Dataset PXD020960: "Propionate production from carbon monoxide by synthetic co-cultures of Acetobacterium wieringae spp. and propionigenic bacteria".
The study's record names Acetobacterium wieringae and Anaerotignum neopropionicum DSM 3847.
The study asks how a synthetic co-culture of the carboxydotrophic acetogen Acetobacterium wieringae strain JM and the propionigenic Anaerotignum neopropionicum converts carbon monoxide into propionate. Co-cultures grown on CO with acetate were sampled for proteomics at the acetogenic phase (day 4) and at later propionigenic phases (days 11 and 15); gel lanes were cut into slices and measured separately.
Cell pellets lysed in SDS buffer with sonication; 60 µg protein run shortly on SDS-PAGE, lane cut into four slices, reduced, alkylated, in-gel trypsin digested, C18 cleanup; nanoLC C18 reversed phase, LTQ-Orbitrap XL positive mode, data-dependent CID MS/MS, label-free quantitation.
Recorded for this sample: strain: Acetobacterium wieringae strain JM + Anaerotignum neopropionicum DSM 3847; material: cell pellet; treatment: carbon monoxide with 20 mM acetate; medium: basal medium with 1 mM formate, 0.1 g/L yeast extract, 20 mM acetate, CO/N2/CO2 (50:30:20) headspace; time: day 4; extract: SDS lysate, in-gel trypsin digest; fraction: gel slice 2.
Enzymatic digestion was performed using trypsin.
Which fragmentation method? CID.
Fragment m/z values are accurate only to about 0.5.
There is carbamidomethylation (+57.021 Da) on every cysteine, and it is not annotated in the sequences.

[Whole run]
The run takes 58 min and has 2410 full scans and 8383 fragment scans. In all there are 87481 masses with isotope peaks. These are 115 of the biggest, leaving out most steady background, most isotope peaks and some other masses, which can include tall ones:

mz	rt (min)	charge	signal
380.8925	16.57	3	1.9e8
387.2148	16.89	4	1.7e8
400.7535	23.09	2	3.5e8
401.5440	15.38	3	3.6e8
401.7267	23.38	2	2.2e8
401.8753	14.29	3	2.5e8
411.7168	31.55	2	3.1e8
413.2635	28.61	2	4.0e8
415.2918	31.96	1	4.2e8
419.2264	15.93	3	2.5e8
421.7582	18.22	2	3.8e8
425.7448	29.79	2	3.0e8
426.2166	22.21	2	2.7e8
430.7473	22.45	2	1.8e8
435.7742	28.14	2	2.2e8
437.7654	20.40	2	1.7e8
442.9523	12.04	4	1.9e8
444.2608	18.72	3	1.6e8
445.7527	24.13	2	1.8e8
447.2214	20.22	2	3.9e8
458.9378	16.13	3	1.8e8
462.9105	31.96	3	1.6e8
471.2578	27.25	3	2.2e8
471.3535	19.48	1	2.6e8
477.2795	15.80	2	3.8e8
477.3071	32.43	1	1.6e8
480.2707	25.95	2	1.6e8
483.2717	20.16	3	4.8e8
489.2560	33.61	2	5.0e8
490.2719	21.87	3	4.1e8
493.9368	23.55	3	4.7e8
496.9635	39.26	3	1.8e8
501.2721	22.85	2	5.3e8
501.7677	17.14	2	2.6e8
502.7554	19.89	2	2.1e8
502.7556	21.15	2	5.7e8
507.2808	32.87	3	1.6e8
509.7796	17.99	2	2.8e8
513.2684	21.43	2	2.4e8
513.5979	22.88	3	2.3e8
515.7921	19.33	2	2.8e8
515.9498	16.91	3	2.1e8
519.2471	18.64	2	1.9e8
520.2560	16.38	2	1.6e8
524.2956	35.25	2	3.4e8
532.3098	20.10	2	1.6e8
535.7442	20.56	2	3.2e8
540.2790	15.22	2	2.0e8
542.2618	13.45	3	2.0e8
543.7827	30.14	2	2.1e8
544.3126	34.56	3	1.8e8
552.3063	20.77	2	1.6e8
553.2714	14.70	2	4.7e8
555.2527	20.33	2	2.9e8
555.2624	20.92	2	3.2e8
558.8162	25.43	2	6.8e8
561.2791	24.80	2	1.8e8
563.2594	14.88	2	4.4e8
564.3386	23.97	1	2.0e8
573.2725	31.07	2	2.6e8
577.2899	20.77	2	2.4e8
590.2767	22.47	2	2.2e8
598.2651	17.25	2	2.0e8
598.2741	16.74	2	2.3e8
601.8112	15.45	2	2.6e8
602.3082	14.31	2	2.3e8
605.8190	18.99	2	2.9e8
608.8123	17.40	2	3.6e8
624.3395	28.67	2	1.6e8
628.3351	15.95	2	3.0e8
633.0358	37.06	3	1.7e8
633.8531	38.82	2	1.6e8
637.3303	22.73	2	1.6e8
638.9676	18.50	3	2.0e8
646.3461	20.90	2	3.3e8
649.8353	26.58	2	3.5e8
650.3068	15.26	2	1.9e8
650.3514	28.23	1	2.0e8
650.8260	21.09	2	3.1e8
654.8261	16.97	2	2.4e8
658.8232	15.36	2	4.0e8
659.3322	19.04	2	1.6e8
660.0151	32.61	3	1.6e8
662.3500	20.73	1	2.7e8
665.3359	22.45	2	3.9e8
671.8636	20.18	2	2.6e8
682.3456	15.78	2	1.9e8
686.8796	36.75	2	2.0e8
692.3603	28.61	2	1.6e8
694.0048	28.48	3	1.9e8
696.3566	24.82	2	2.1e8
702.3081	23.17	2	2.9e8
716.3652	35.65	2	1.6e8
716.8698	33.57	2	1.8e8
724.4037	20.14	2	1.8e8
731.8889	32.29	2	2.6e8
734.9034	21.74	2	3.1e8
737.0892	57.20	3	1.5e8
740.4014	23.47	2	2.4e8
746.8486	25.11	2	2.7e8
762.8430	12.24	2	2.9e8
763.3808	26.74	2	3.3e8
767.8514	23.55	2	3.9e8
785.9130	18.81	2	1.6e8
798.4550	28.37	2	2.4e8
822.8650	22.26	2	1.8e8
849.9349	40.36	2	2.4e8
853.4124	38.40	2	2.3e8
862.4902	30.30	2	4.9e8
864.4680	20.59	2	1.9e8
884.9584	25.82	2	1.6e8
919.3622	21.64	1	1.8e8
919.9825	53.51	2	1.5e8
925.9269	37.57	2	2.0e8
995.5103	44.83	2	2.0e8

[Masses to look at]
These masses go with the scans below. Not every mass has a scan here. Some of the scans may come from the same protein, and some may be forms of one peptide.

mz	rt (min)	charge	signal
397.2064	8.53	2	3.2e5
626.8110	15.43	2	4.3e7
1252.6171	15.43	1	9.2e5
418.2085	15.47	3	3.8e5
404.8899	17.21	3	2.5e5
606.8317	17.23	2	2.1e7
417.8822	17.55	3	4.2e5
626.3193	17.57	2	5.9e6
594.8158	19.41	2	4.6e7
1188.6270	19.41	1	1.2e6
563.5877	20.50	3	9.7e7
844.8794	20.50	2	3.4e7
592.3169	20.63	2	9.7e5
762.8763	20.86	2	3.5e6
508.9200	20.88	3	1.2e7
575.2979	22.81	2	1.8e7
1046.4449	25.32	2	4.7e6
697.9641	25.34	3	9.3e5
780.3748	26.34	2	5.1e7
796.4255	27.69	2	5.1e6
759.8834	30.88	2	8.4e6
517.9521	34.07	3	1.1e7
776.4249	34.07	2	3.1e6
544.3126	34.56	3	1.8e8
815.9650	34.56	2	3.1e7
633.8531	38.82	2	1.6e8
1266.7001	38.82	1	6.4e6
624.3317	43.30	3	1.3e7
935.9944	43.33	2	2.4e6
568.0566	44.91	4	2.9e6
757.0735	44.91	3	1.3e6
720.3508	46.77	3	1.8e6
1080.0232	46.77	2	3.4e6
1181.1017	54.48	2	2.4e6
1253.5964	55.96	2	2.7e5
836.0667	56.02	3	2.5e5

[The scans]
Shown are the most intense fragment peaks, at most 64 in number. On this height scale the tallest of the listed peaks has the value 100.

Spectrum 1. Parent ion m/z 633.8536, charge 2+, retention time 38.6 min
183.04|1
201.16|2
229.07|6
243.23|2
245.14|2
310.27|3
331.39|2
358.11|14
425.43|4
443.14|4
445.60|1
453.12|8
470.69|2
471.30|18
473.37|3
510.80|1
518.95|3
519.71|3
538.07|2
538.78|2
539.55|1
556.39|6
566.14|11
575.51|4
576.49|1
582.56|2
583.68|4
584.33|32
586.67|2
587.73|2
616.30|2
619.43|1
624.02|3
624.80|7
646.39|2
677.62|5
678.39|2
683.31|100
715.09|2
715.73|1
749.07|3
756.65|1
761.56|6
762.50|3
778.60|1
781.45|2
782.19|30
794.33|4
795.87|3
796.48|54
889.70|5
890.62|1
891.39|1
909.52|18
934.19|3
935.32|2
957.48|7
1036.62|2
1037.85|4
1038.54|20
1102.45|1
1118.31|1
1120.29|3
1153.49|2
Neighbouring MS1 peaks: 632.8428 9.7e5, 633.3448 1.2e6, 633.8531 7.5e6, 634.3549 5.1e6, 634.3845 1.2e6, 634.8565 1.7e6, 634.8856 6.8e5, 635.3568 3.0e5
Top candidate: LDELLPLYYK
Match probability: 99%
Source protein: Aldehyde ferredoxin oxidoreductase family protein (FXB42_01365, A0A5D0WVH4)
Assigned peaks: y2 = 310.27 | y5 = 683.31 | y6 = 796.48 | y7 = 909.52 | y8 = 1038.54 | y8++ = 519.71 | b2 = 229.07 | b3 = 358.11 | b4 = 471.30 | b5 = 584.33 | b7 = 794.33 | b8 = 957.48 | b4-H2O = 453.12 | b5-H2O = 566.14 | a2 = 201.16 | a4 = 443.14 | a5 = 556.39 | p-H2O++ = 624.80

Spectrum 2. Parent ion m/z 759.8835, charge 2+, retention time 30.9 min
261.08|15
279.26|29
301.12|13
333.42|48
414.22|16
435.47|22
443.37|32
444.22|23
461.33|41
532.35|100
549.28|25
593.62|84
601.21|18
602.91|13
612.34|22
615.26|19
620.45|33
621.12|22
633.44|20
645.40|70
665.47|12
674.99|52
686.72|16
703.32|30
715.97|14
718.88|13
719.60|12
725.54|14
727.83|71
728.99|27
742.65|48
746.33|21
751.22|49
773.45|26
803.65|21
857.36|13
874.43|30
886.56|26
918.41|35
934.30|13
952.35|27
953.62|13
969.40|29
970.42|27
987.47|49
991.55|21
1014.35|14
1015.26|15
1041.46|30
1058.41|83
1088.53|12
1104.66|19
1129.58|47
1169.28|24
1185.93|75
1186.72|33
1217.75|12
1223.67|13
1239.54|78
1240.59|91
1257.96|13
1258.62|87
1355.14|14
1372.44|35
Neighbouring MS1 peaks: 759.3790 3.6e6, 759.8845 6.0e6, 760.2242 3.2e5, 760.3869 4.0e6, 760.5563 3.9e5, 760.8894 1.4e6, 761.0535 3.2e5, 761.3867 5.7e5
Top candidate: IM[+15.9949]ENELQLAQWK
Match probability: 99%
Source protein: 2,3-diketo-L-gulonate-binding periplasmic protein YiaO (yiaO_1, A0A136WHI4, Anaerotignum neopropionicum)
Assigned peaks: y3 = 461.33 | y4 = 532.35 | y5 = 645.40 | y6 = 773.45 | y7 = 886.56 | y9 = 1129.58 | y10 = 1258.62 | y11++ = 703.32 | b2 = 261.08 | b6 = 746.33 | b7 = 874.43 | b8 = 987.47 | b9 = 1058.41 | b5-H2O = 615.26 | b7-NH3 = 857.36 | b8-H2O = 969.40 | b9-NH3 = 1041.46 | p-H2O++ = 751.22

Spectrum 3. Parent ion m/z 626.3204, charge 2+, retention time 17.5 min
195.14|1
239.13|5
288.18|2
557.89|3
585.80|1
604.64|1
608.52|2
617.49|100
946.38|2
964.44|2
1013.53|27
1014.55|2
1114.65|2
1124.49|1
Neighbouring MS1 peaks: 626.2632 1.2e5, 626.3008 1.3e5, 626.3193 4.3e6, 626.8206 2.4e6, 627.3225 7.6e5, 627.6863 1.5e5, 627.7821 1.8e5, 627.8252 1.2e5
Top candidate: HTPEIEQELR
Match probability: 90%
Source protein: N-acetyl-gamma-glutamyl-phosphate reductase (argC, A0A5D0WIL3)
Assigned peaks: y2 = 288.18 | y8 = 1013.53 | y9++ = 557.89 | b2 = 239.13 | b8 = 964.44 | b8-H2O = 946.38 | p-H2O++ = 617.49 | y8 iso1 = 1014.55

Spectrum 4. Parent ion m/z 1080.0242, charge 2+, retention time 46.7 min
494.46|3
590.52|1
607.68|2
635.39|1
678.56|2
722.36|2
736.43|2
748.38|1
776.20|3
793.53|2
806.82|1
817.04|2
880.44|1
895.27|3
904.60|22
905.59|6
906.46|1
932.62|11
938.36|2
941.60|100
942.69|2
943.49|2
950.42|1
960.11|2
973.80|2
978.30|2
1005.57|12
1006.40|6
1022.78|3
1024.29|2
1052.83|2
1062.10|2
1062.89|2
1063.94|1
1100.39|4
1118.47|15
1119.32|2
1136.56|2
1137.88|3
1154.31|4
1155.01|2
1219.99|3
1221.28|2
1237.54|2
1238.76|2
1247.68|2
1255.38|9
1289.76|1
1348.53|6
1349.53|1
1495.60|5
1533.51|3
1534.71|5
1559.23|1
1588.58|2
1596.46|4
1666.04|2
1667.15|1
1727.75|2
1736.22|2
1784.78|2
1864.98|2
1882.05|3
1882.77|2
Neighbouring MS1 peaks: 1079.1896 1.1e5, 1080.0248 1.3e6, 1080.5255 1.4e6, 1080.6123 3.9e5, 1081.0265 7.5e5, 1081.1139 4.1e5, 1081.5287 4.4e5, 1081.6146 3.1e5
Top candidate: NYPGMTFTELTPEAIAEFK
Match probability: 99%
Source protein: 2,3-diketo-L-gulonate-binding periplasmic protein YiaO (yiaO_1, A0A136WHI4, Anaerotignum neopropionicum)
Assigned peaks: y8 = 904.60 | y9 = 1005.57 | y10 = 1118.47 | y12 = 1348.53 | y13 = 1495.60 | y15 = 1727.75 | y17++ = 941.60 | y18++ = 1022.78 | b10 = 1154.31 | b11 = 1255.38 | y10-H2O = 1100.39 | y17-H2O++ = 932.62 | b8-NH3 = 895.27 | b9-NH3 = 1024.29 | b10-H2O = 1136.56 | b11-H2O = 1237.54 | b14-H2O = 1534.71 | y8 iso1 = 905.59 | y9 iso1 = 1006.40 | y10 iso1 = 1119.32 | y12 iso1 = 1349.53

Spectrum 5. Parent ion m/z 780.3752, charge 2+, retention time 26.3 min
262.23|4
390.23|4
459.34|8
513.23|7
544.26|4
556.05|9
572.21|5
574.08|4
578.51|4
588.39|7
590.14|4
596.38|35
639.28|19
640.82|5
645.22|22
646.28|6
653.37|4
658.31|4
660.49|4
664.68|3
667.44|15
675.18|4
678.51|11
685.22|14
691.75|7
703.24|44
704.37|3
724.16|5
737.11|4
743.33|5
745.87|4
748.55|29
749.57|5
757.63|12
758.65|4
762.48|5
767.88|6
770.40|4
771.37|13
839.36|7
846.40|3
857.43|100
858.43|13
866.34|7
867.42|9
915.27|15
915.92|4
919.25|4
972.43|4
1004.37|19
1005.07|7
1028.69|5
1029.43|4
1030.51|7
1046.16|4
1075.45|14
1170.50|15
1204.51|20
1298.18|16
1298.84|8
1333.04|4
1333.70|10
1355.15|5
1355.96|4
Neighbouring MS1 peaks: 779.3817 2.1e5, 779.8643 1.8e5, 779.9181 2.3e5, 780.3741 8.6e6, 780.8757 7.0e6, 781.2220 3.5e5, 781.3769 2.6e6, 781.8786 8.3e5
Top candidate: LLEEAM[+15.9949]PDGPTKGW
Match probability: 99%
Source protein: Aldehyde ferredoxin oxidoreductase family protein (FXB42_01365, A0A5D0WVH4)
Assigned peaks: y2 = 262.23 | y3 = 390.23 | y5 = 588.39 | y6 = 645.22 | y8 = 857.43 | y9 = 1004.37 | y10 = 1075.45 | y11 = 1204.51 | y12 = 1333.70 | y12++ = 667.44 | b5 = 556.05 | b6 = 703.24 | b8 = 915.27 | b9 = 972.43 | b11 = 1170.50 | b13++ = 678.51 | y7-NH3 = 743.33 | y8-H2O = 839.36 | b6-H2O = 685.22 | a6 = 675.18 | p-H2O++ = 771.37 | y6 iso1 = 646.28 | b6 iso1 = 704.37 | y8 iso1 = 858.43

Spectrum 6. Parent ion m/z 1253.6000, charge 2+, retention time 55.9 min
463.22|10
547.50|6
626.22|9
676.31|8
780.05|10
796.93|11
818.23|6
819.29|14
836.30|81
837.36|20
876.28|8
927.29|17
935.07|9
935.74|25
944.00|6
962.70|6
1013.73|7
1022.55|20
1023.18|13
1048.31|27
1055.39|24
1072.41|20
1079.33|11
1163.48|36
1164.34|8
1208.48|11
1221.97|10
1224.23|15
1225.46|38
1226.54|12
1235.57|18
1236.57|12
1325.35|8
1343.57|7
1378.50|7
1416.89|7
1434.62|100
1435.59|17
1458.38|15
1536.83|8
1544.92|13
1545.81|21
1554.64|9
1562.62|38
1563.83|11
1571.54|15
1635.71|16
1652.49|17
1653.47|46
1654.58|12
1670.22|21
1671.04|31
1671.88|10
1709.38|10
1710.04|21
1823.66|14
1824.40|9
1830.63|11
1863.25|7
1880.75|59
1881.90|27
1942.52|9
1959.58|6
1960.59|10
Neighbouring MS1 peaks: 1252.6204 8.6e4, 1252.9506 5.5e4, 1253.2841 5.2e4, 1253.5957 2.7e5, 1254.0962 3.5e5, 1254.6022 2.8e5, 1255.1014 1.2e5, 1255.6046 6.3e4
Top candidate: FSDIYGNFQGITDLVCEATDIK
Match probability: 99%
Source protein: N-acetyl-gamma-glutamyl-phosphate reductase (argC, A0A5D0WIL3)
Assigned peaks: y5 = 547.50 | y6 = 676.31 | y7 = 836.30 | y9 = 1048.31 | y10 = 1163.48 | y13 = 1434.62 | y14 = 1562.62 | y16 = 1823.66 | y17 = 1880.75 | y18++ = 1022.55 | y19++ = 1079.33 | b4 = 463.22 | b5 = 626.22 | b9 = 1072.41 | b12 = 1343.57 | b13 = 1458.38 | b14 = 1571.54 | b16 = 1830.63 | b17 = 1959.58 | y7-H2O = 818.23 | y7-NH3 = 819.29 | b7-NH3 = 780.05 | b8-NH3 = 927.29 | b9-NH3 = 1055.39 | b11-NH3 = 1225.46 | b12-H2O = 1325.35 | b14-NH3 = 1554.64 | y7 iso1 = 837.36 | y10 iso1 = 1164.34 | b11-NH3 iso1 = 1226.54 | y13 iso1 = 1435.59 | y17 iso1 = 1881.90

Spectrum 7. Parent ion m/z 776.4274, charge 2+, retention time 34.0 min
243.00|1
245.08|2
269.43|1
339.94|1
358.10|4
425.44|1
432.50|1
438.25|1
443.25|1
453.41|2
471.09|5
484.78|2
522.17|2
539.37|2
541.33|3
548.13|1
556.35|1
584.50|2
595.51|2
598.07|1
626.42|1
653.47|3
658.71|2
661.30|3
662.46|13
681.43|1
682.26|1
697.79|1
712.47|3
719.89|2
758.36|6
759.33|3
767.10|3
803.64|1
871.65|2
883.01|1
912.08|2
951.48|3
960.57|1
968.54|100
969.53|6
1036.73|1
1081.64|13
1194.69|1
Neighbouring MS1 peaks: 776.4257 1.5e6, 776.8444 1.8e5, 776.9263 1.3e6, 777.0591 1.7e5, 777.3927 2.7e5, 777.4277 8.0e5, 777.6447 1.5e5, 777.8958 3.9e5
Against scan 1, this peptide measures about 285.15 Da heavier. Recurring here: that scan's b3 and b4. Shifted by that mass, divided by the ion's charge: scan 1's y2 to 595.51 (y4 here), y5 to 968.54 (y7 here), y6 to 1081.64 (y8 here), y8++ to 662.46 (y10++ here).
Top candidate: LDELLPLYYKER
Match probability: 99%
Source protein: Aldehyde ferredoxin oxidoreductase family protein (FXB42_01365, A0A5D0WVH4)
Assigned peaks: y4 = 595.51 | y5 = 758.36 | y6 = 871.65 | y7 = 968.54 | y7++ = 484.78 | y8 = 1081.64 | y8++ = 541.33 | y10++ = 662.46 | y11++ = 719.89 | b3 = 358.10 | b4 = 471.09 | y7-NH3 = 951.48 | y5 iso1 = 759.33 | y7 iso1 = 969.53

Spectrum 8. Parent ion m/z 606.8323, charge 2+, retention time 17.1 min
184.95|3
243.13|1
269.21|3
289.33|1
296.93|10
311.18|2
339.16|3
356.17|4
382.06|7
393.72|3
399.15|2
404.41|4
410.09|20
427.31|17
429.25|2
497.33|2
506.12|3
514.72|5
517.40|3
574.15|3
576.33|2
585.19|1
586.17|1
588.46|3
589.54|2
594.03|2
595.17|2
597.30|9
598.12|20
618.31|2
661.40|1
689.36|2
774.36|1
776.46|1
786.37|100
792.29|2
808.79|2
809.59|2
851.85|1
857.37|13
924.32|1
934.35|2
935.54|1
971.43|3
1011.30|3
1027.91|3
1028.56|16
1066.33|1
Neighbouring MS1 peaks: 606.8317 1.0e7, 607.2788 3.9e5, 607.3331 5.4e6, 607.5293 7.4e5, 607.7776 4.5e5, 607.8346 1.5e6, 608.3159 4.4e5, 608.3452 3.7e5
Top candidate: ALGNAPATIDAAK
Match probability: 99%
Source protein: 2,3-diketo-L-gulonate-binding periplasmic protein YiaO (yiaO_1, A0A136WHI4, Anaerotignum neopropionicum)
Assigned peaks: y4 = 404.41 | y5 = 517.40 | y8 = 786.37 | y8++ = 393.72 | y9 = 857.37 | y10 = 971.43 | y11 = 1028.56 | y11++ = 514.72 | b2 = 184.95 | b4 = 356.17 | b5 = 427.31 | b4-NH3 = 339.16 | b5-NH3 = 410.09 | a5 = 399.15 | p-H2O++ = 598.12

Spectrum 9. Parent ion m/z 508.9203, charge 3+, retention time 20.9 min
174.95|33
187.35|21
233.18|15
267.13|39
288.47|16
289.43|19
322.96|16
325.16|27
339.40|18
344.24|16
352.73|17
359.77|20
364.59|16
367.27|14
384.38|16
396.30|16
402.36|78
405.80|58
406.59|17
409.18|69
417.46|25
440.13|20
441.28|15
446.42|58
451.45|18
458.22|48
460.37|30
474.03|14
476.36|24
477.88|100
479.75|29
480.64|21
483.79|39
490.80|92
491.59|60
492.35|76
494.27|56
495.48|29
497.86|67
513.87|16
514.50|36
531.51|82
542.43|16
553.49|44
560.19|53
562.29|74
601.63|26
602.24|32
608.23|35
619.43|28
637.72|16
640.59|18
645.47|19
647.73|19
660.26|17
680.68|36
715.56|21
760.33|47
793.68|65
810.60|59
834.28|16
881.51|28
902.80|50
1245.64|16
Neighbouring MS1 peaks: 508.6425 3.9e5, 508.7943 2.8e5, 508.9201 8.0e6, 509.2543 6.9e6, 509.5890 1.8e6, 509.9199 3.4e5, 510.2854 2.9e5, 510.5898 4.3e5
Top candidate: CSKYEAAALENIR
Match probability: 98%
Source protein: 2,3-diketo-L-gulonate-binding periplasmic protein YiaO (yiaO_1, A0A136WHI4, Anaerotignum neopropionicum)
Assigned peaks: y2 = 288.47 | y3 = 402.36 | y4 = 531.51 | y5++ = 322.96 | y6 = 715.56 | b7 = 810.60 | b7++ = 405.80 | b8 = 881.51 | b9++ = 497.86 | b10++ = 562.29 | b11++ = 619.43 | y3-H2O = 384.38

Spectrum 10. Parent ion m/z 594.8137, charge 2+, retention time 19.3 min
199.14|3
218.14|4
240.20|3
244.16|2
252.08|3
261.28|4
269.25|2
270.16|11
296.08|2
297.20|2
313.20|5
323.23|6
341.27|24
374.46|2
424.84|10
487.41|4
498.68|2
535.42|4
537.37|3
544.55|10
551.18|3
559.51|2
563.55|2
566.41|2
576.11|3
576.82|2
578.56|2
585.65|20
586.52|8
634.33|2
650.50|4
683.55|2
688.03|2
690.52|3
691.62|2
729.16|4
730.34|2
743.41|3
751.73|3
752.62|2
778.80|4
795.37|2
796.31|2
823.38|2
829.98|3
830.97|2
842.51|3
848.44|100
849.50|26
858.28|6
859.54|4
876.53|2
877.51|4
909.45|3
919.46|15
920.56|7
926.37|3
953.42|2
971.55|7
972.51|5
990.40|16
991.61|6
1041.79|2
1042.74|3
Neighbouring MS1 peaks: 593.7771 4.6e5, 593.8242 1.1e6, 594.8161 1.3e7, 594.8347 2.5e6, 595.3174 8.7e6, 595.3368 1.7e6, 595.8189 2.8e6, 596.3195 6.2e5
Top candidate: TPAAPTGFVEAK
Match probability: 90%
Source protein: 2,3-diketo-L-gulonate-binding periplasmic protein YiaO (yiaO_1, A0A136WHI4, Anaerotignum neopropionicum)
Assigned peaks: y2 = 218.14 | y6 = 650.50 | y8 = 848.44 | y8++ = 424.84 | y9 = 919.46 | y10 = 990.40 | y11++ = 544.55 | b2 = 199.14 | b3 = 270.16 | b4 = 341.27 | b8 = 743.41 | b9 = 842.51 | b10 = 971.55 | b3-H2O = 252.08 | b4-H2O = 323.23 | a4 = 313.20 | p-H2O++ = 585.65 | y8 iso1 = 849.50 | y9 iso1 = 920.56

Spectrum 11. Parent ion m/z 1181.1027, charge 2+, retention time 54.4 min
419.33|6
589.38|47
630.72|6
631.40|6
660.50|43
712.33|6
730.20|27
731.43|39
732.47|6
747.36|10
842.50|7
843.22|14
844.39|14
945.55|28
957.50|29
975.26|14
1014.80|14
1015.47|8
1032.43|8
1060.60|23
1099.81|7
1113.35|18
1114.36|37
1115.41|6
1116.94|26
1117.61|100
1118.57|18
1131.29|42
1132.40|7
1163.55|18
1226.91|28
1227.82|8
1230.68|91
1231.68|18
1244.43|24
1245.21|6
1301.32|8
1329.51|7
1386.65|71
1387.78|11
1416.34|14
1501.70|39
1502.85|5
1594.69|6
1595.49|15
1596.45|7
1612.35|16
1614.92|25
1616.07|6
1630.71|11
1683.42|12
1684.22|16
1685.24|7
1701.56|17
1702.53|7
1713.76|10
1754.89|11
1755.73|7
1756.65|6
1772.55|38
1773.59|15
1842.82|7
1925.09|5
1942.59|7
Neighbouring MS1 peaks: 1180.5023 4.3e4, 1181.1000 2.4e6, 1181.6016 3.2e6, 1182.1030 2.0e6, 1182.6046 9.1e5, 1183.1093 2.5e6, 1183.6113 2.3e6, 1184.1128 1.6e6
Top candidate: QQVYEVLDGVLGDTLAAGLEDR
Match probability: 99%
Source protein: 2,3-diketo-L-gulonate-binding periplasmic protein YiaO (yiaO_1, A0A136WHI4, Anaerotignum neopropionicum)
Assigned peaks: y3 = 419.33 | y5 = 589.38 | y6 = 660.50 | y7 = 731.43 | y9 = 945.55 | y10 = 1060.60 | y11 = 1117.61 | y12 = 1230.68 | y14 = 1386.65 | y15 = 1501.70 | y16 = 1614.92 | y17 = 1713.76 | y18 = 1842.82 | b6 = 747.36 | b8 = 975.26 | b9 = 1032.43 | b10 = 1131.29 | b15 = 1630.71 | b5-NH3 = 631.40 | b6-NH3 = 730.20 | b7-H2O = 842.50 | b8-H2O = 957.50 | b9-NH3 = 1015.47 | b17-H2O = 1754.89 | b19-H2O = 1925.09 | y7 iso1 = 732.47 | y11 iso1 = 1118.57 | b10 iso1 = 1132.40 | y12 iso1 = 1231.68 | y14 iso1 = 1387.78 | y15 iso1 = 1502.85 | y16 iso1 = 1616.07 | b17-H2O iso1 = 1755.73

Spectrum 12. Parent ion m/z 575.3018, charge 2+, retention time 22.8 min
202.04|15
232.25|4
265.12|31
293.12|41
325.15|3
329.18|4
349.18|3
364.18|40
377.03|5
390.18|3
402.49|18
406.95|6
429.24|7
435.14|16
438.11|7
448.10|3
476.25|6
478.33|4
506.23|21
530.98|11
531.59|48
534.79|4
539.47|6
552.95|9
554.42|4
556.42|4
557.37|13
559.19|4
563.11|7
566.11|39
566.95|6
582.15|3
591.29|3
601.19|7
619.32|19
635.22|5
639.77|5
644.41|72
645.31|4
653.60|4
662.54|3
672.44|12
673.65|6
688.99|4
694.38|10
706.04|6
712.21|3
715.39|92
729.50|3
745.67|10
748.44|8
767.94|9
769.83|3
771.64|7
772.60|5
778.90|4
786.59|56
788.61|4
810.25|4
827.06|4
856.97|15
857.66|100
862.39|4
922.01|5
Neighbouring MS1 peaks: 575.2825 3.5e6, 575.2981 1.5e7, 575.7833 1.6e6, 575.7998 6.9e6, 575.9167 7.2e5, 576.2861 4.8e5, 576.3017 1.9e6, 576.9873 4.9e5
Compared with scan 9, this peptide measures about 375.15 Da lighter. Recurring here: scan 9's y3, y4 and y6. Shifted by that mass: scan 9's b7 to 435.14 (b4 here), b8 to 506.23 (b5 here).
Top candidate: YEAAALENIR
Match probability: 99%
Source protein: 2,3-diketo-L-gulonate-binding periplasmic protein YiaO (yiaO_1, A0A136WHI4, Anaerotignum neopropionicum)
Assigned peaks: y3 = 402.49 | y4 = 531.59 | y5 = 644.41 | y6 = 715.39 | y7 = 786.59 | y8 = 857.66 | b2 = 293.12 | b3 = 364.18 | b4 = 435.14 | b5 = 506.23 | b6 = 619.32 | b7 = 748.44 | b8 = 862.39 | a2 = 265.12 | p-H2O++ = 566.11 | y5 iso1 = 645.31

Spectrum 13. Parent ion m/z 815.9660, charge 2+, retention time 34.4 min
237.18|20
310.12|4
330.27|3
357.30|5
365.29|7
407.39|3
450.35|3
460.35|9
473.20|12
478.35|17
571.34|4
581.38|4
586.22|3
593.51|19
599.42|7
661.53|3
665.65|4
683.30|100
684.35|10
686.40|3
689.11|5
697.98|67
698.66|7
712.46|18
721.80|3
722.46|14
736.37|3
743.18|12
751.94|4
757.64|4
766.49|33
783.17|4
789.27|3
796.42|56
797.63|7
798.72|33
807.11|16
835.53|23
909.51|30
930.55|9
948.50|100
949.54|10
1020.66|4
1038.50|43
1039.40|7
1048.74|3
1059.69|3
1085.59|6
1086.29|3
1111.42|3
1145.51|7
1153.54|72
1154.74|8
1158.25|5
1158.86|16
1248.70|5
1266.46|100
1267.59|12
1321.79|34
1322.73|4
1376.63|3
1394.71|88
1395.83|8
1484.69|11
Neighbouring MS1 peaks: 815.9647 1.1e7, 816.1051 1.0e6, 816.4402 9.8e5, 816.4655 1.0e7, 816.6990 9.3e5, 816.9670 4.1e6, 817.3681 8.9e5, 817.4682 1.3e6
Compared with scan 1, this peptide measures about 364.22 Da heavier. Recurring here: scan 1's y2, y5, y6, y7 and y8. Moved by the same mass: that scan's b2 to 593.51 (b5 here), b3 to 722.46 (b6 here), b4 to 835.53 (b7 here), b5 to 948.50 (b8 here), b7 to 1158.86 (b10 here).
Top candidate: VHKLDELLPLYYK
Match probability: 99%
Source protein: Aldehyde ferredoxin oxidoreductase family protein (FXB42_01365, A0A5D0WVH4)
Assigned peaks: y2 = 310.12 | y3 = 473.20 | y4 = 586.22 | y5 = 683.30 | y6 = 796.42 | y7 = 909.51 | y8 = 1038.50 | y9 = 1153.54 | y10 = 1266.46 | y11 = 1394.71 | y11++ = 697.98 | y12++ = 766.49 | b2 = 237.18 | b3 = 365.29 | b4 = 478.35 | b5 = 593.51 | b6 = 722.46 | b7 = 835.53 | b8 = 948.50 | b10 = 1158.86 | b11 = 1321.79 | b12 = 1484.69 | b12++ = 743.18 | y8-H2O = 1020.66 | y10-H2O = 1248.70 | y11-H2O = 1376.63 | b4-H2O = 460.35 | b8-H2O = 930.55 | a4 = 450.35 | p-H2O++ = 807.11 | y5 iso1 = 684.35 | b8 iso1 = 949.54 | y8 iso1 = 1039.40 | y9 iso1 = 1154.74 | y10 iso1 = 1267.59 | b11 iso1 = 1322.73 | y11 iso1 = 1395.83

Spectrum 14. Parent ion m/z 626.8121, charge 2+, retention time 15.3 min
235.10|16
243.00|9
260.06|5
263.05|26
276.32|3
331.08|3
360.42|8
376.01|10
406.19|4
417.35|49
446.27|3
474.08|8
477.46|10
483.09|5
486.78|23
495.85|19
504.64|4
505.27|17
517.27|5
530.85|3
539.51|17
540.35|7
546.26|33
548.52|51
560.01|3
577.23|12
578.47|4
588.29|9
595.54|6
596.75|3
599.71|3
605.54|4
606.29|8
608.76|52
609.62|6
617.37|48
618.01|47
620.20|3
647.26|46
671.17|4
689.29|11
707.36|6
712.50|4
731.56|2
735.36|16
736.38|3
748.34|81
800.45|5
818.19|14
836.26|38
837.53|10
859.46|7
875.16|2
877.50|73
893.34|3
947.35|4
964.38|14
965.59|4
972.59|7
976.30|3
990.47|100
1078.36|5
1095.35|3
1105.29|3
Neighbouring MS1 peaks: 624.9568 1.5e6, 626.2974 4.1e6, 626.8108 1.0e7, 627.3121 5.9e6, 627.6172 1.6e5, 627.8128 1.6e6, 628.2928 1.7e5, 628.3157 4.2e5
Top candidate: LYMPTEEELK
Match probability: 85%
Source protein: DUF1016 domain-containing protein (FXB42_03870, A0A5D0WUC5)
Assigned peaks: y5 = 647.26 | y6 = 748.34 | b4 = 505.27 | b5 = 606.29 | b6 = 735.36 | b5-H2O = 588.29 | a6 = 707.36 | p-H2O++ = 617.37 | b6 iso1 = 736.38

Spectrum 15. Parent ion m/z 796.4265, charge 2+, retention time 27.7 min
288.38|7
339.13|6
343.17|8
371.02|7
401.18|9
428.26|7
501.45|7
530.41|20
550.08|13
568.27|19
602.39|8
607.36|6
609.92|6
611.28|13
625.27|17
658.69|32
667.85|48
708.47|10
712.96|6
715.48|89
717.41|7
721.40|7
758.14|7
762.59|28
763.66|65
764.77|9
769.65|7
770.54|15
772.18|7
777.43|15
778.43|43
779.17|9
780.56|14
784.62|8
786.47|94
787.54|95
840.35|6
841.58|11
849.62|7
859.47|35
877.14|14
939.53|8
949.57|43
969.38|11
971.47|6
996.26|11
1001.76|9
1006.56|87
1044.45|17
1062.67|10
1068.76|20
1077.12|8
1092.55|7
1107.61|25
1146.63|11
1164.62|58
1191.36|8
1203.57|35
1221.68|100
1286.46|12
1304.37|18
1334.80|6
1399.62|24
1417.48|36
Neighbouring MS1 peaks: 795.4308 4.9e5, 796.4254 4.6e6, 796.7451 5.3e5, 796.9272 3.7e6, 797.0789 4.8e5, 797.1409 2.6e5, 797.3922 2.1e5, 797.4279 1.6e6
Top candidate: ASVIGGTGYAGQELIR
Match probability: 99%
Source protein: N-acetyl-gamma-glutamyl-phosphate reductase (argC, A0A5D0WIL3)
Assigned peaks: y2 = 288.38 | y3 = 401.18 | y4 = 530.41 | y6 = 715.48 | y7 = 786.47 | y8 = 949.57 | y9 = 1006.56 | y10 = 1107.61 | y11 = 1164.62 | y12 = 1221.68 | y12++ = 611.28 | y13 = 1334.80 | y13++ = 667.85 | y14++ = 717.41 | b5 = 428.26 | b12 = 1062.67 | y11-H2O = 1146.63 | y12-H2O++ = 602.39 | y14-H2O++ = 708.47 | b7-H2O = 568.27 | b8-H2O = 625.27 | b10-H2O = 859.47 | b12-H2O = 1044.45 | a4 = 343.17 | p-H2O++ = 787.54

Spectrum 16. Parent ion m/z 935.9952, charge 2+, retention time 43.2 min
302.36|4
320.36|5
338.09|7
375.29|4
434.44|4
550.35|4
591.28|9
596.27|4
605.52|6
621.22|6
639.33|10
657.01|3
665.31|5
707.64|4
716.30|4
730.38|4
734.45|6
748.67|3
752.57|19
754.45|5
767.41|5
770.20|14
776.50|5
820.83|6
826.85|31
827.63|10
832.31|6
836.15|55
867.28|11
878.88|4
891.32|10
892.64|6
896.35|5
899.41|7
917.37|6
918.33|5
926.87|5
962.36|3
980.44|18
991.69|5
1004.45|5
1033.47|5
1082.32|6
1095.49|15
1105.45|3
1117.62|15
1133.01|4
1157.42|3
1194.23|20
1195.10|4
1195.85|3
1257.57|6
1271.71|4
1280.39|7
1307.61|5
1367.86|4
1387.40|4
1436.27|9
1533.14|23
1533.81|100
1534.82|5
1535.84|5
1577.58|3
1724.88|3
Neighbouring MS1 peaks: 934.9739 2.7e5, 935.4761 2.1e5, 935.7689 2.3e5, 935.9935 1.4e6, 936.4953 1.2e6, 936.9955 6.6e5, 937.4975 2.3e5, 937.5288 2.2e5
Top candidate: VTHPEIVDLLYSEVEK
Match probability: 99%
Source protein: 2,3-diketo-L-gulonate-binding periplasmic protein YiaO (yiaO_1, A0A136WHI4, Anaerotignum neopropionicum)
Assigned peaks: y3 = 375.29 | y5 = 591.28 | y6 = 754.45 | y7 = 867.28 | y8 = 980.44 | y9 = 1095.49 | y10 = 1194.23 | y11 = 1307.61 | y13 = 1533.81 | y13++ = 767.41 | y14++ = 836.15 | b3 = 338.09 | b7 = 776.50 | b8 = 891.32 | b9 = 1004.45 | b10 = 1117.62 | b15 = 1724.88 | y8-H2O = 962.36 | y14-H2O++ = 826.85 | p-H2O++ = 926.87 | y10 iso1 = 1195.10 | y13 iso1 = 1534.82

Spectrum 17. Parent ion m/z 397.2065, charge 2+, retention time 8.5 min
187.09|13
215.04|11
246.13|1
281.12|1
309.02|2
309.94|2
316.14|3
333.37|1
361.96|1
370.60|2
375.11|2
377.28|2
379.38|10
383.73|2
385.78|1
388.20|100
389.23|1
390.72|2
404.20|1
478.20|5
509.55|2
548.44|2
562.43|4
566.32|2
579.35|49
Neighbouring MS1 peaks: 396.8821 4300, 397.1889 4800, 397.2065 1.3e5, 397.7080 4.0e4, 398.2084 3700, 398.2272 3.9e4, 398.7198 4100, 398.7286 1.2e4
Top candidate: TLTTSDR
Match probability: 90%
Source protein: 2,3-diketo-L-gulonate-binding periplasmic protein YiaO (yiaO_1, A0A136WHI4, Anaerotignum neopropionicum)
Assigned peaks: y4 = 478.20 | y5 = 579.35 | b2 = 215.04 | b3 = 316.14 | a2 = 187.09 | p-H2O++ = 388.20

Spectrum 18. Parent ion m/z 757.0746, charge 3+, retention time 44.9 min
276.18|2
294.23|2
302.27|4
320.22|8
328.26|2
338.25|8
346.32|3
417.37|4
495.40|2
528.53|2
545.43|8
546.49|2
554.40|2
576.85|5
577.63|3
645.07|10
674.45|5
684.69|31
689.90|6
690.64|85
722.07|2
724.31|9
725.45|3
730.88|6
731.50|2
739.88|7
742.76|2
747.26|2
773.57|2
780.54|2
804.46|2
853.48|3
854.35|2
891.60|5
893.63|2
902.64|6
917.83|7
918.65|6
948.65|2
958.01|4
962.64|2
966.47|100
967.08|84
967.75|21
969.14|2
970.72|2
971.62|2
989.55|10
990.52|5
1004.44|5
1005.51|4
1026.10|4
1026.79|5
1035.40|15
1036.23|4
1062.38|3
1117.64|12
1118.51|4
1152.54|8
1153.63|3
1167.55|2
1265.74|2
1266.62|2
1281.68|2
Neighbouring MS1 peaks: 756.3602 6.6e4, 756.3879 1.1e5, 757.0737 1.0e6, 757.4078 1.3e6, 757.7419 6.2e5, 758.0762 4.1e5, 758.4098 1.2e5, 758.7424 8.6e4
Compared with scan 16, the neutral mass is about 398.23 Da heavier. Recurring here: scan 16's b3, b8, b9 and b10. Moved by the same mass, divided by the ion's charge: that scan's y3 to 773.57 (y7 here), y5 to 989.55 (y9 here), y6 to 1152.54 (y10 here), y7 to 1265.74 (y11 here), y13++ to 966.47 (y17++ here).
Top candidate: VTHPEIVDLLYSEVEKAQAK
Match probability: 99%
Source protein: 2,3-diketo-L-gulonate-binding periplasmic protein YiaO (yiaO_1, A0A136WHI4, Anaerotignum neopropionicum)
Assigned peaks: y3 = 346.32 | y4 = 417.37 | y5 = 545.43 | y6 = 674.45 | y7 = 773.57 | y8 = 902.64 | y9 = 989.55 | y9++ = 495.40 | y10 = 1152.54 | y10++ = 576.85 | y11 = 1265.74 | y12++ = 689.90 | y15++ = 853.48 | y17++ = 966.47 | y17+++ = 645.07 | y18++ = 1035.40 | y19+++ = 724.31 | b3 = 338.25 | b8 = 891.60 | b9 = 1004.44 | b10 = 1117.64 | b17++ = 962.64 | y3-H2O = 328.26 | y9-H2O = 971.62 | b3-H2O = 320.22 | b13-H2O++ = 739.88 | b12++ or b18+++ = 684.69 | y5 iso1 = 546.49 | y9 iso1 = 990.52 | b9 iso1 = 1005.51 | b10 iso1 = 1118.51 | y10 iso1 = 1153.63 | y11 iso1 = 1266.62

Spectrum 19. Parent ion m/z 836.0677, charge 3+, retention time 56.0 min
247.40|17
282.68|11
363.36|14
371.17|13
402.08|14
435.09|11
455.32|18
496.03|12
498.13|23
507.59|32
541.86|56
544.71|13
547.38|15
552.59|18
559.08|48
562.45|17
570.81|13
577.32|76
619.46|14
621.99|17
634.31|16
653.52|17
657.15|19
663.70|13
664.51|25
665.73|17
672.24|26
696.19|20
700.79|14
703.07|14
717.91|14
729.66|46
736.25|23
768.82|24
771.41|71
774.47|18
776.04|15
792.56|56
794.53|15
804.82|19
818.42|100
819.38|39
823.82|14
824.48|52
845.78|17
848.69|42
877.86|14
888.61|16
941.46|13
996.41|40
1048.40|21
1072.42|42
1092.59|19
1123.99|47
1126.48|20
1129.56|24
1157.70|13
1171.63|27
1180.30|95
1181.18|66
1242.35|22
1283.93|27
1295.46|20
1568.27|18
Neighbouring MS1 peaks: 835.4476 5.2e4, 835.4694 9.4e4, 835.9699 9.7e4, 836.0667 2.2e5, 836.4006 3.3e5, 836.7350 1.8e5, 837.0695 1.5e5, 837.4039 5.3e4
Same neutral mass as scan 6, at another charge and at about the same time. Recurring here: that scan's b9, y5 and y9.
Top candidate: FSDIYGNFQGITDLVCEATDIK
Match probability: 90%
Source protein: N-acetyl-gamma-glutamyl-phosphate reductase (argC, A0A5D0WIL3)
Assigned peaks: y5 = 547.38 | y9 = 1048.40 | y13++ = 717.91 | y21++ = 1180.30 | b9 = 1072.42 | b10 = 1129.56 | b11 = 1242.35 | b11++ = 621.99 | b12++ = 672.24 | b13++ = 729.66 | b20++ = 1123.99

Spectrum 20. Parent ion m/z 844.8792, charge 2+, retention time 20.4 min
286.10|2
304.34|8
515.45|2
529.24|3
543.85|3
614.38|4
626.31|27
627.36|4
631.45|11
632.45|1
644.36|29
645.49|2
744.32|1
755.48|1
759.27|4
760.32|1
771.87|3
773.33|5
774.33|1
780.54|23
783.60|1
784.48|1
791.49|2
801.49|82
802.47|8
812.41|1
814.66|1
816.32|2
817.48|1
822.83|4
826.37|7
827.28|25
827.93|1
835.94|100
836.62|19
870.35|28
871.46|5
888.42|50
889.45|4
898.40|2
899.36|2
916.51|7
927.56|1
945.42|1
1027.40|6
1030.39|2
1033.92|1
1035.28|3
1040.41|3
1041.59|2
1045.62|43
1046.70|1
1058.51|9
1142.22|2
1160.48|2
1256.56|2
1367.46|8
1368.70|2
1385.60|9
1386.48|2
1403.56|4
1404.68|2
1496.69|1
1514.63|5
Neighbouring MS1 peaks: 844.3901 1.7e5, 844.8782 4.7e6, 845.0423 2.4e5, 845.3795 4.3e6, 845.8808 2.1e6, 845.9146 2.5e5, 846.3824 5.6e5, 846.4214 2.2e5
Top candidate: ERGWDEDGIPTEER
Match probability: 99%
Source protein: Aldehyde ferredoxin oxidoreductase family protein (FXB42_01365, A0A5D0WVH4)
Assigned peaks: y2 = 304.34 | y5 = 631.45 | y7 = 801.49 | y8 = 916.51 | y9 = 1045.62 | y10 = 1160.48 | y12 = 1403.56 | y13++ = 780.54 | b4 = 529.24 | b5 = 644.36 | b6 = 773.33 | b7 = 888.42 | b8 = 945.42 | b9 = 1058.51 | b12 = 1385.60 | b13 = 1514.63 | y5-NH3 = 614.38 | y8-H2O = 898.40 | y9-H2O = 1027.40 | b5-H2O = 626.31 | b7-H2O = 870.35 | b9-H2O = 1040.41 | b13-H2O = 1496.69 | p-H2O++ = 835.94 | y5 iso1 = 632.45 | b5 iso1 = 645.49 | b6 iso1 = 774.33 | y7 iso1 = 802.47 | b7 iso1 = 889.45 | b9-H2O iso1 = 1041.59 | y9 iso1 = 1046.70 | b12 iso1 = 1386.48 | y12 iso1 = 1404.68

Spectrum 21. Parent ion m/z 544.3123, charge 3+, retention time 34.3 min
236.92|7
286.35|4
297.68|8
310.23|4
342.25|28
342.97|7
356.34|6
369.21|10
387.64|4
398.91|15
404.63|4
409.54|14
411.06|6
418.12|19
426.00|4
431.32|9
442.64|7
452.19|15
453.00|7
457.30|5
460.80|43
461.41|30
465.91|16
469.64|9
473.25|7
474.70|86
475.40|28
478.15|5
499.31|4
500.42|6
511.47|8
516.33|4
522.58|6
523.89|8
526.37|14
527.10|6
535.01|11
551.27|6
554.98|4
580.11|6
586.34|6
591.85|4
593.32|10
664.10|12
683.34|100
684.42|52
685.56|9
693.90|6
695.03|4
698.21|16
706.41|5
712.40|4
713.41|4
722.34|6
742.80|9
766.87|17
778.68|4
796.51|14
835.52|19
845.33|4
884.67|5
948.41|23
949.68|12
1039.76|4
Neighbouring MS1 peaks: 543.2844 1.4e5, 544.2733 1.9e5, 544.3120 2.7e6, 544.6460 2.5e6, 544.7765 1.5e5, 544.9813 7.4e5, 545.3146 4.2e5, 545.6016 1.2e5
Same neutral mass as scan 13, in a different charge state and at about the same time. The peaks in common include scan 13's b12++, y2, y3, y4, y5, y6, y11++ and y12++.
Top candidate: VHKLDELLPLYYK
Match probability: 99%
Source protein: Aldehyde ferredoxin oxidoreductase family protein (FXB42_01365, A0A5D0WVH4)
Assigned peaks: y2 = 310.23 | y3 = 473.25 | y4 = 586.34 | y5 = 683.34 | y5++ = 342.25 | y6 = 796.51 | y6++ = 398.91 | y11++ = 698.21 | y12++ = 766.87 | b4 = 478.15 | b5 = 593.32 | b6 = 722.34 | b7 = 835.52 | b7++ = 418.12 | b8 = 948.41 | b8++ = 474.70 | b10++ = 580.11 | b12++ = 742.80 | b4-NH3 = 461.41 | b8-H2O++ or y11+++ = 465.91 | y5 iso1 = 684.42

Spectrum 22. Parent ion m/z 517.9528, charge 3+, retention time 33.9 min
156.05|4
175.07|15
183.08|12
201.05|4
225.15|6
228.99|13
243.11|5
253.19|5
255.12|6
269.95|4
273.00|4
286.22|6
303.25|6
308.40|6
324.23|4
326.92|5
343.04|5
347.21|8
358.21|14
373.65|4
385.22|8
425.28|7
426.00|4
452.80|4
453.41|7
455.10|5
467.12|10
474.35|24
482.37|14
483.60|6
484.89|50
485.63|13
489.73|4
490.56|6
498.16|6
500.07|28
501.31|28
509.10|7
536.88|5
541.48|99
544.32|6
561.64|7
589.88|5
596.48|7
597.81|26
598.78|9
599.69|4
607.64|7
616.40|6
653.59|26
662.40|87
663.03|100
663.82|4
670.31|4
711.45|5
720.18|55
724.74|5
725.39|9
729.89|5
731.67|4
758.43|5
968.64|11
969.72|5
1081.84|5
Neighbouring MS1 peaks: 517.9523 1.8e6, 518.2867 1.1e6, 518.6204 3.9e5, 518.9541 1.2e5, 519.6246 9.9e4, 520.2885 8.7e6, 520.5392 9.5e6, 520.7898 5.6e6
Same neutral mass as scan 7, at another charge and at about the same time. Shared peaks include that scan's b3, y5, y7, y7++, y8++, y10++ and y11++.
Top candidate: LDELLPLYYKER
Match probability: 99%
Source protein: Aldehyde ferredoxin oxidoreductase family protein (FXB42_01365, A0A5D0WVH4)
Assigned peaks: y1 = 175.07 | y5 = 758.43 | y7 = 968.64 | y7++ = 484.89 | y8++ = 541.48 | y9++ = 597.81 | y10++ = 662.40 | y11++ = 720.18 | b2 = 228.99 | b3 = 358.21 | y2-H2O = 286.22 | y10-H2O++ = 653.59 | a2 = 201.05 | y7 iso1 = 969.72

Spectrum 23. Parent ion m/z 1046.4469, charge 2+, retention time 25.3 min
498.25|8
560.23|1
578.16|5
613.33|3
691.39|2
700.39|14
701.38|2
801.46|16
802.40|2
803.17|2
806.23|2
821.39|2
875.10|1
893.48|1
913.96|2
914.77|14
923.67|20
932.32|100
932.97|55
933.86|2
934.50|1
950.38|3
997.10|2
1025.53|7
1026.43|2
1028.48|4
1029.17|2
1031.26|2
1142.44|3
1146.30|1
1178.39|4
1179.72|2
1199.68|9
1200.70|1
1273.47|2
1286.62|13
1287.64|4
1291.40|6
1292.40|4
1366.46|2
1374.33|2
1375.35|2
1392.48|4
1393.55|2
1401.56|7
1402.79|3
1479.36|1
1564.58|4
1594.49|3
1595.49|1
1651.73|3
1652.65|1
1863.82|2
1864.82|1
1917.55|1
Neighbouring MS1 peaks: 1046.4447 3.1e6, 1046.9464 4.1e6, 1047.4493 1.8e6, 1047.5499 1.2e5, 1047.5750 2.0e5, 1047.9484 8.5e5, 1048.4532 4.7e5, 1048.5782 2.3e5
Top candidate: VEPDSYDSGVELTSDCYR
Match probability: 99%
Source protein: 2,3-diketo-L-gulonate-binding periplasmic protein YiaO (yiaO_1, A0A136WHI4, Anaerotignum neopropionicum)
Assigned peaks: y3 = 498.25 | y4 = 613.33 | y5 = 700.39 | y6 = 801.46 | y7 = 914.77 | y9 = 1142.44 | y10 = 1199.68 | y11 = 1286.62 | y12 = 1401.56 | y13 = 1564.58 | y14 = 1651.73 | y16 = 1863.82 | b7 = 806.23 | b9 = 950.38 | b11 = 1178.39 | b12 = 1291.40 | b13 = 1392.48 | b15 = 1594.49 | y8-H2O = 1025.53 | y16-H2O++ = 923.67 | b12-H2O = 1273.47 | y16++ or b9-H2O = 932.32 | y6 iso1 = 802.40 | y10 iso1 = 1200.70 | y11 iso1 = 1287.64 | b12 iso1 = 1292.40 | b13 iso1 = 1393.55 | b15 iso1 = 1595.49 | y14 iso1 = 1652.65 | y16 iso1 = 1864.82

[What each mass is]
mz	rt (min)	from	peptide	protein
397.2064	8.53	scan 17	TLTTSDR	2,3-diketo-L-gulonate-binding periplasmic protein YiaO (A0A136WHI4)
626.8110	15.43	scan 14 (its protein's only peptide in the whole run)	LYMPTEEELK	DUF1016 domain-containing protein (A0A5D0WUC5) (rests on one peptide)
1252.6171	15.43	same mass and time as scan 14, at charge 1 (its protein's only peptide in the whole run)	LYMPTEEELK	DUF1016 domain-containing protein (A0A5D0WUC5) (rests on one peptide)
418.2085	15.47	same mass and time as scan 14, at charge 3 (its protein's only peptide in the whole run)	LYMPTEEELK	DUF1016 domain-containing protein (A0A5D0WUC5) (rests on one peptide)
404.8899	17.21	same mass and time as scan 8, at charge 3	ALGNAPATIDAAK	2,3-diketo-L-gulonate-binding periplasmic protein YiaO (A0A136WHI4)
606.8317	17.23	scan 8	ALGNAPATIDAAK	2,3-diketo-L-gulonate-binding periplasmic protein YiaO (A0A136WHI4)
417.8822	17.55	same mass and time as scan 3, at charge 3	HTPEIEQELR	argC
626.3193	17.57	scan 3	HTPEIEQELR	argC
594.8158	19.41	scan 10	TPAAPTGFVEAK	2,3-diketo-L-gulonate-binding periplasmic protein YiaO (A0A136WHI4)
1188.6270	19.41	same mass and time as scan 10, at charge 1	TPAAPTGFVEAK	2,3-diketo-L-gulonate-binding periplasmic protein YiaO (A0A136WHI4)
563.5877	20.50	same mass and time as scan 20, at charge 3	ERGWDEDGIPTEER	Aldehyde ferredoxin oxidoreductase family protein (A0A5D0WVH4)
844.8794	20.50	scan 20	ERGWDEDGIPTEER	Aldehyde ferredoxin oxidoreductase family protein (A0A5D0WVH4)
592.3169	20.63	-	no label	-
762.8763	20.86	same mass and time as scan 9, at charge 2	CSKYEAAALENIR	2,3-diketo-L-gulonate-binding periplasmic protein YiaO (A0A136WHI4)
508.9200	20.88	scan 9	CSKYEAAALENIR	2,3-diketo-L-gulonate-binding periplasmic protein YiaO (A0A136WHI4)
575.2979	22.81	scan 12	YEAAALENIR	2,3-diketo-L-gulonate-binding periplasmic protein YiaO (A0A136WHI4)
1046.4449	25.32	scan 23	VEPDSYDSGVELTSDCYR	2,3-diketo-L-gulonate-binding periplasmic protein YiaO (A0A136WHI4)
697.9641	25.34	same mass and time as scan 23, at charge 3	VEPDSYDSGVELTSDCYR	2,3-diketo-L-gulonate-binding periplasmic protein YiaO (A0A136WHI4)
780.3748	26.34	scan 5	LLEEAM[+15.9949]PDGPTKGW	Aldehyde ferredoxin oxidoreductase family protein (A0A5D0WVH4)
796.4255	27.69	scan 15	ASVIGGTGYAGQELIR	argC
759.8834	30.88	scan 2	IM[+15.9949]ENELQLAQWK	2,3-diketo-L-gulonate-binding periplasmic protein YiaO (A0A136WHI4)
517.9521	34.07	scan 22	LDELLPLYYKER	Aldehyde ferredoxin oxidoreductase family protein (A0A5D0WVH4)
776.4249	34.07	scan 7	LDELLPLYYKER	Aldehyde ferredoxin oxidoreductase family protein (A0A5D0WVH4)
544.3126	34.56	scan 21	VHKLDELLPLYYK	Aldehyde ferredoxin oxidoreductase family protein (A0A5D0WVH4)
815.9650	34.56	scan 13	VHKLDELLPLYYK	Aldehyde ferredoxin oxidoreductase family protein (A0A5D0WVH4)
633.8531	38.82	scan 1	LDELLPLYYK	Aldehyde ferredoxin oxidoreductase family protein (A0A5D0WVH4)
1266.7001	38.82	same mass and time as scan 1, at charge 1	LDELLPLYYK	Aldehyde ferredoxin oxidoreductase family protein (A0A5D0WVH4)
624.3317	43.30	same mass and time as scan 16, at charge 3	VTHPEIVDLLYSEVEK	2,3-diketo-L-gulonate-binding periplasmic protein YiaO (A0A136WHI4)
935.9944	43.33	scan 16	VTHPEIVDLLYSEVEK	2,3-diketo-L-gulonate-binding periplasmic protein YiaO (A0A136WHI4)
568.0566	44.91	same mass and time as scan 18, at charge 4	VTHPEIVDLLYSEVEKAQAK	2,3-diketo-L-gulonate-binding periplasmic protein YiaO (A0A136WHI4)
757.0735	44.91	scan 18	VTHPEIVDLLYSEVEKAQAK	2,3-diketo-L-gulonate-binding periplasmic protein YiaO (A0A136WHI4)
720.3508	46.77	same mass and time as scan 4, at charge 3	NYPGMTFTELTPEAIAEFK	2,3-diketo-L-gulonate-binding periplasmic protein YiaO (A0A136WHI4)
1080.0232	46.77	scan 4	NYPGMTFTELTPEAIAEFK	2,3-diketo-L-gulonate-binding periplasmic protein YiaO (A0A136WHI4)
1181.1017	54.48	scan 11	QQVYEVLDGVLGDTLAAGLEDR	2,3-diketo-L-gulonate-binding periplasmic protein YiaO (A0A136WHI4)
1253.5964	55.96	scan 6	FSDIYGNFQGITDLVCEATDIK	argC
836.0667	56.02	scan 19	FSDIYGNFQGITDLVCEATDIK	argC

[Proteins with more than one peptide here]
- Scans 1, 5, 7, 13, 20, 21 and 22: 5 peptides of Aldehyde ferredoxin oxidoreductase family protein (FXB42_01365, A0A5D0WVH4). These scans cover residues 552-592 of its 599 residues.
- Scans 2, 4, 8, 9, 10, 11, 12, 16, 17, 18 and 23: 11 peptides of 2,3-diketo-L-gulonate-binding periplasmic protein YiaO (yiaO_1, A0A136WHI4, Anaerotignum neopropionicum). These scans cover residues 35-64, 68-80, 149-170, 184-190, 205-216, 306-337 and 351-370 of its 378 residues.
- Scans 3, 6, 15 and 19: 3 peptides of N-acetyl-gamma-glutamyl-phosphate reductase (argC, A0A5D0WIL3). These scans cover residues 4-19, 42-63 and 211-220 of its 346 residues.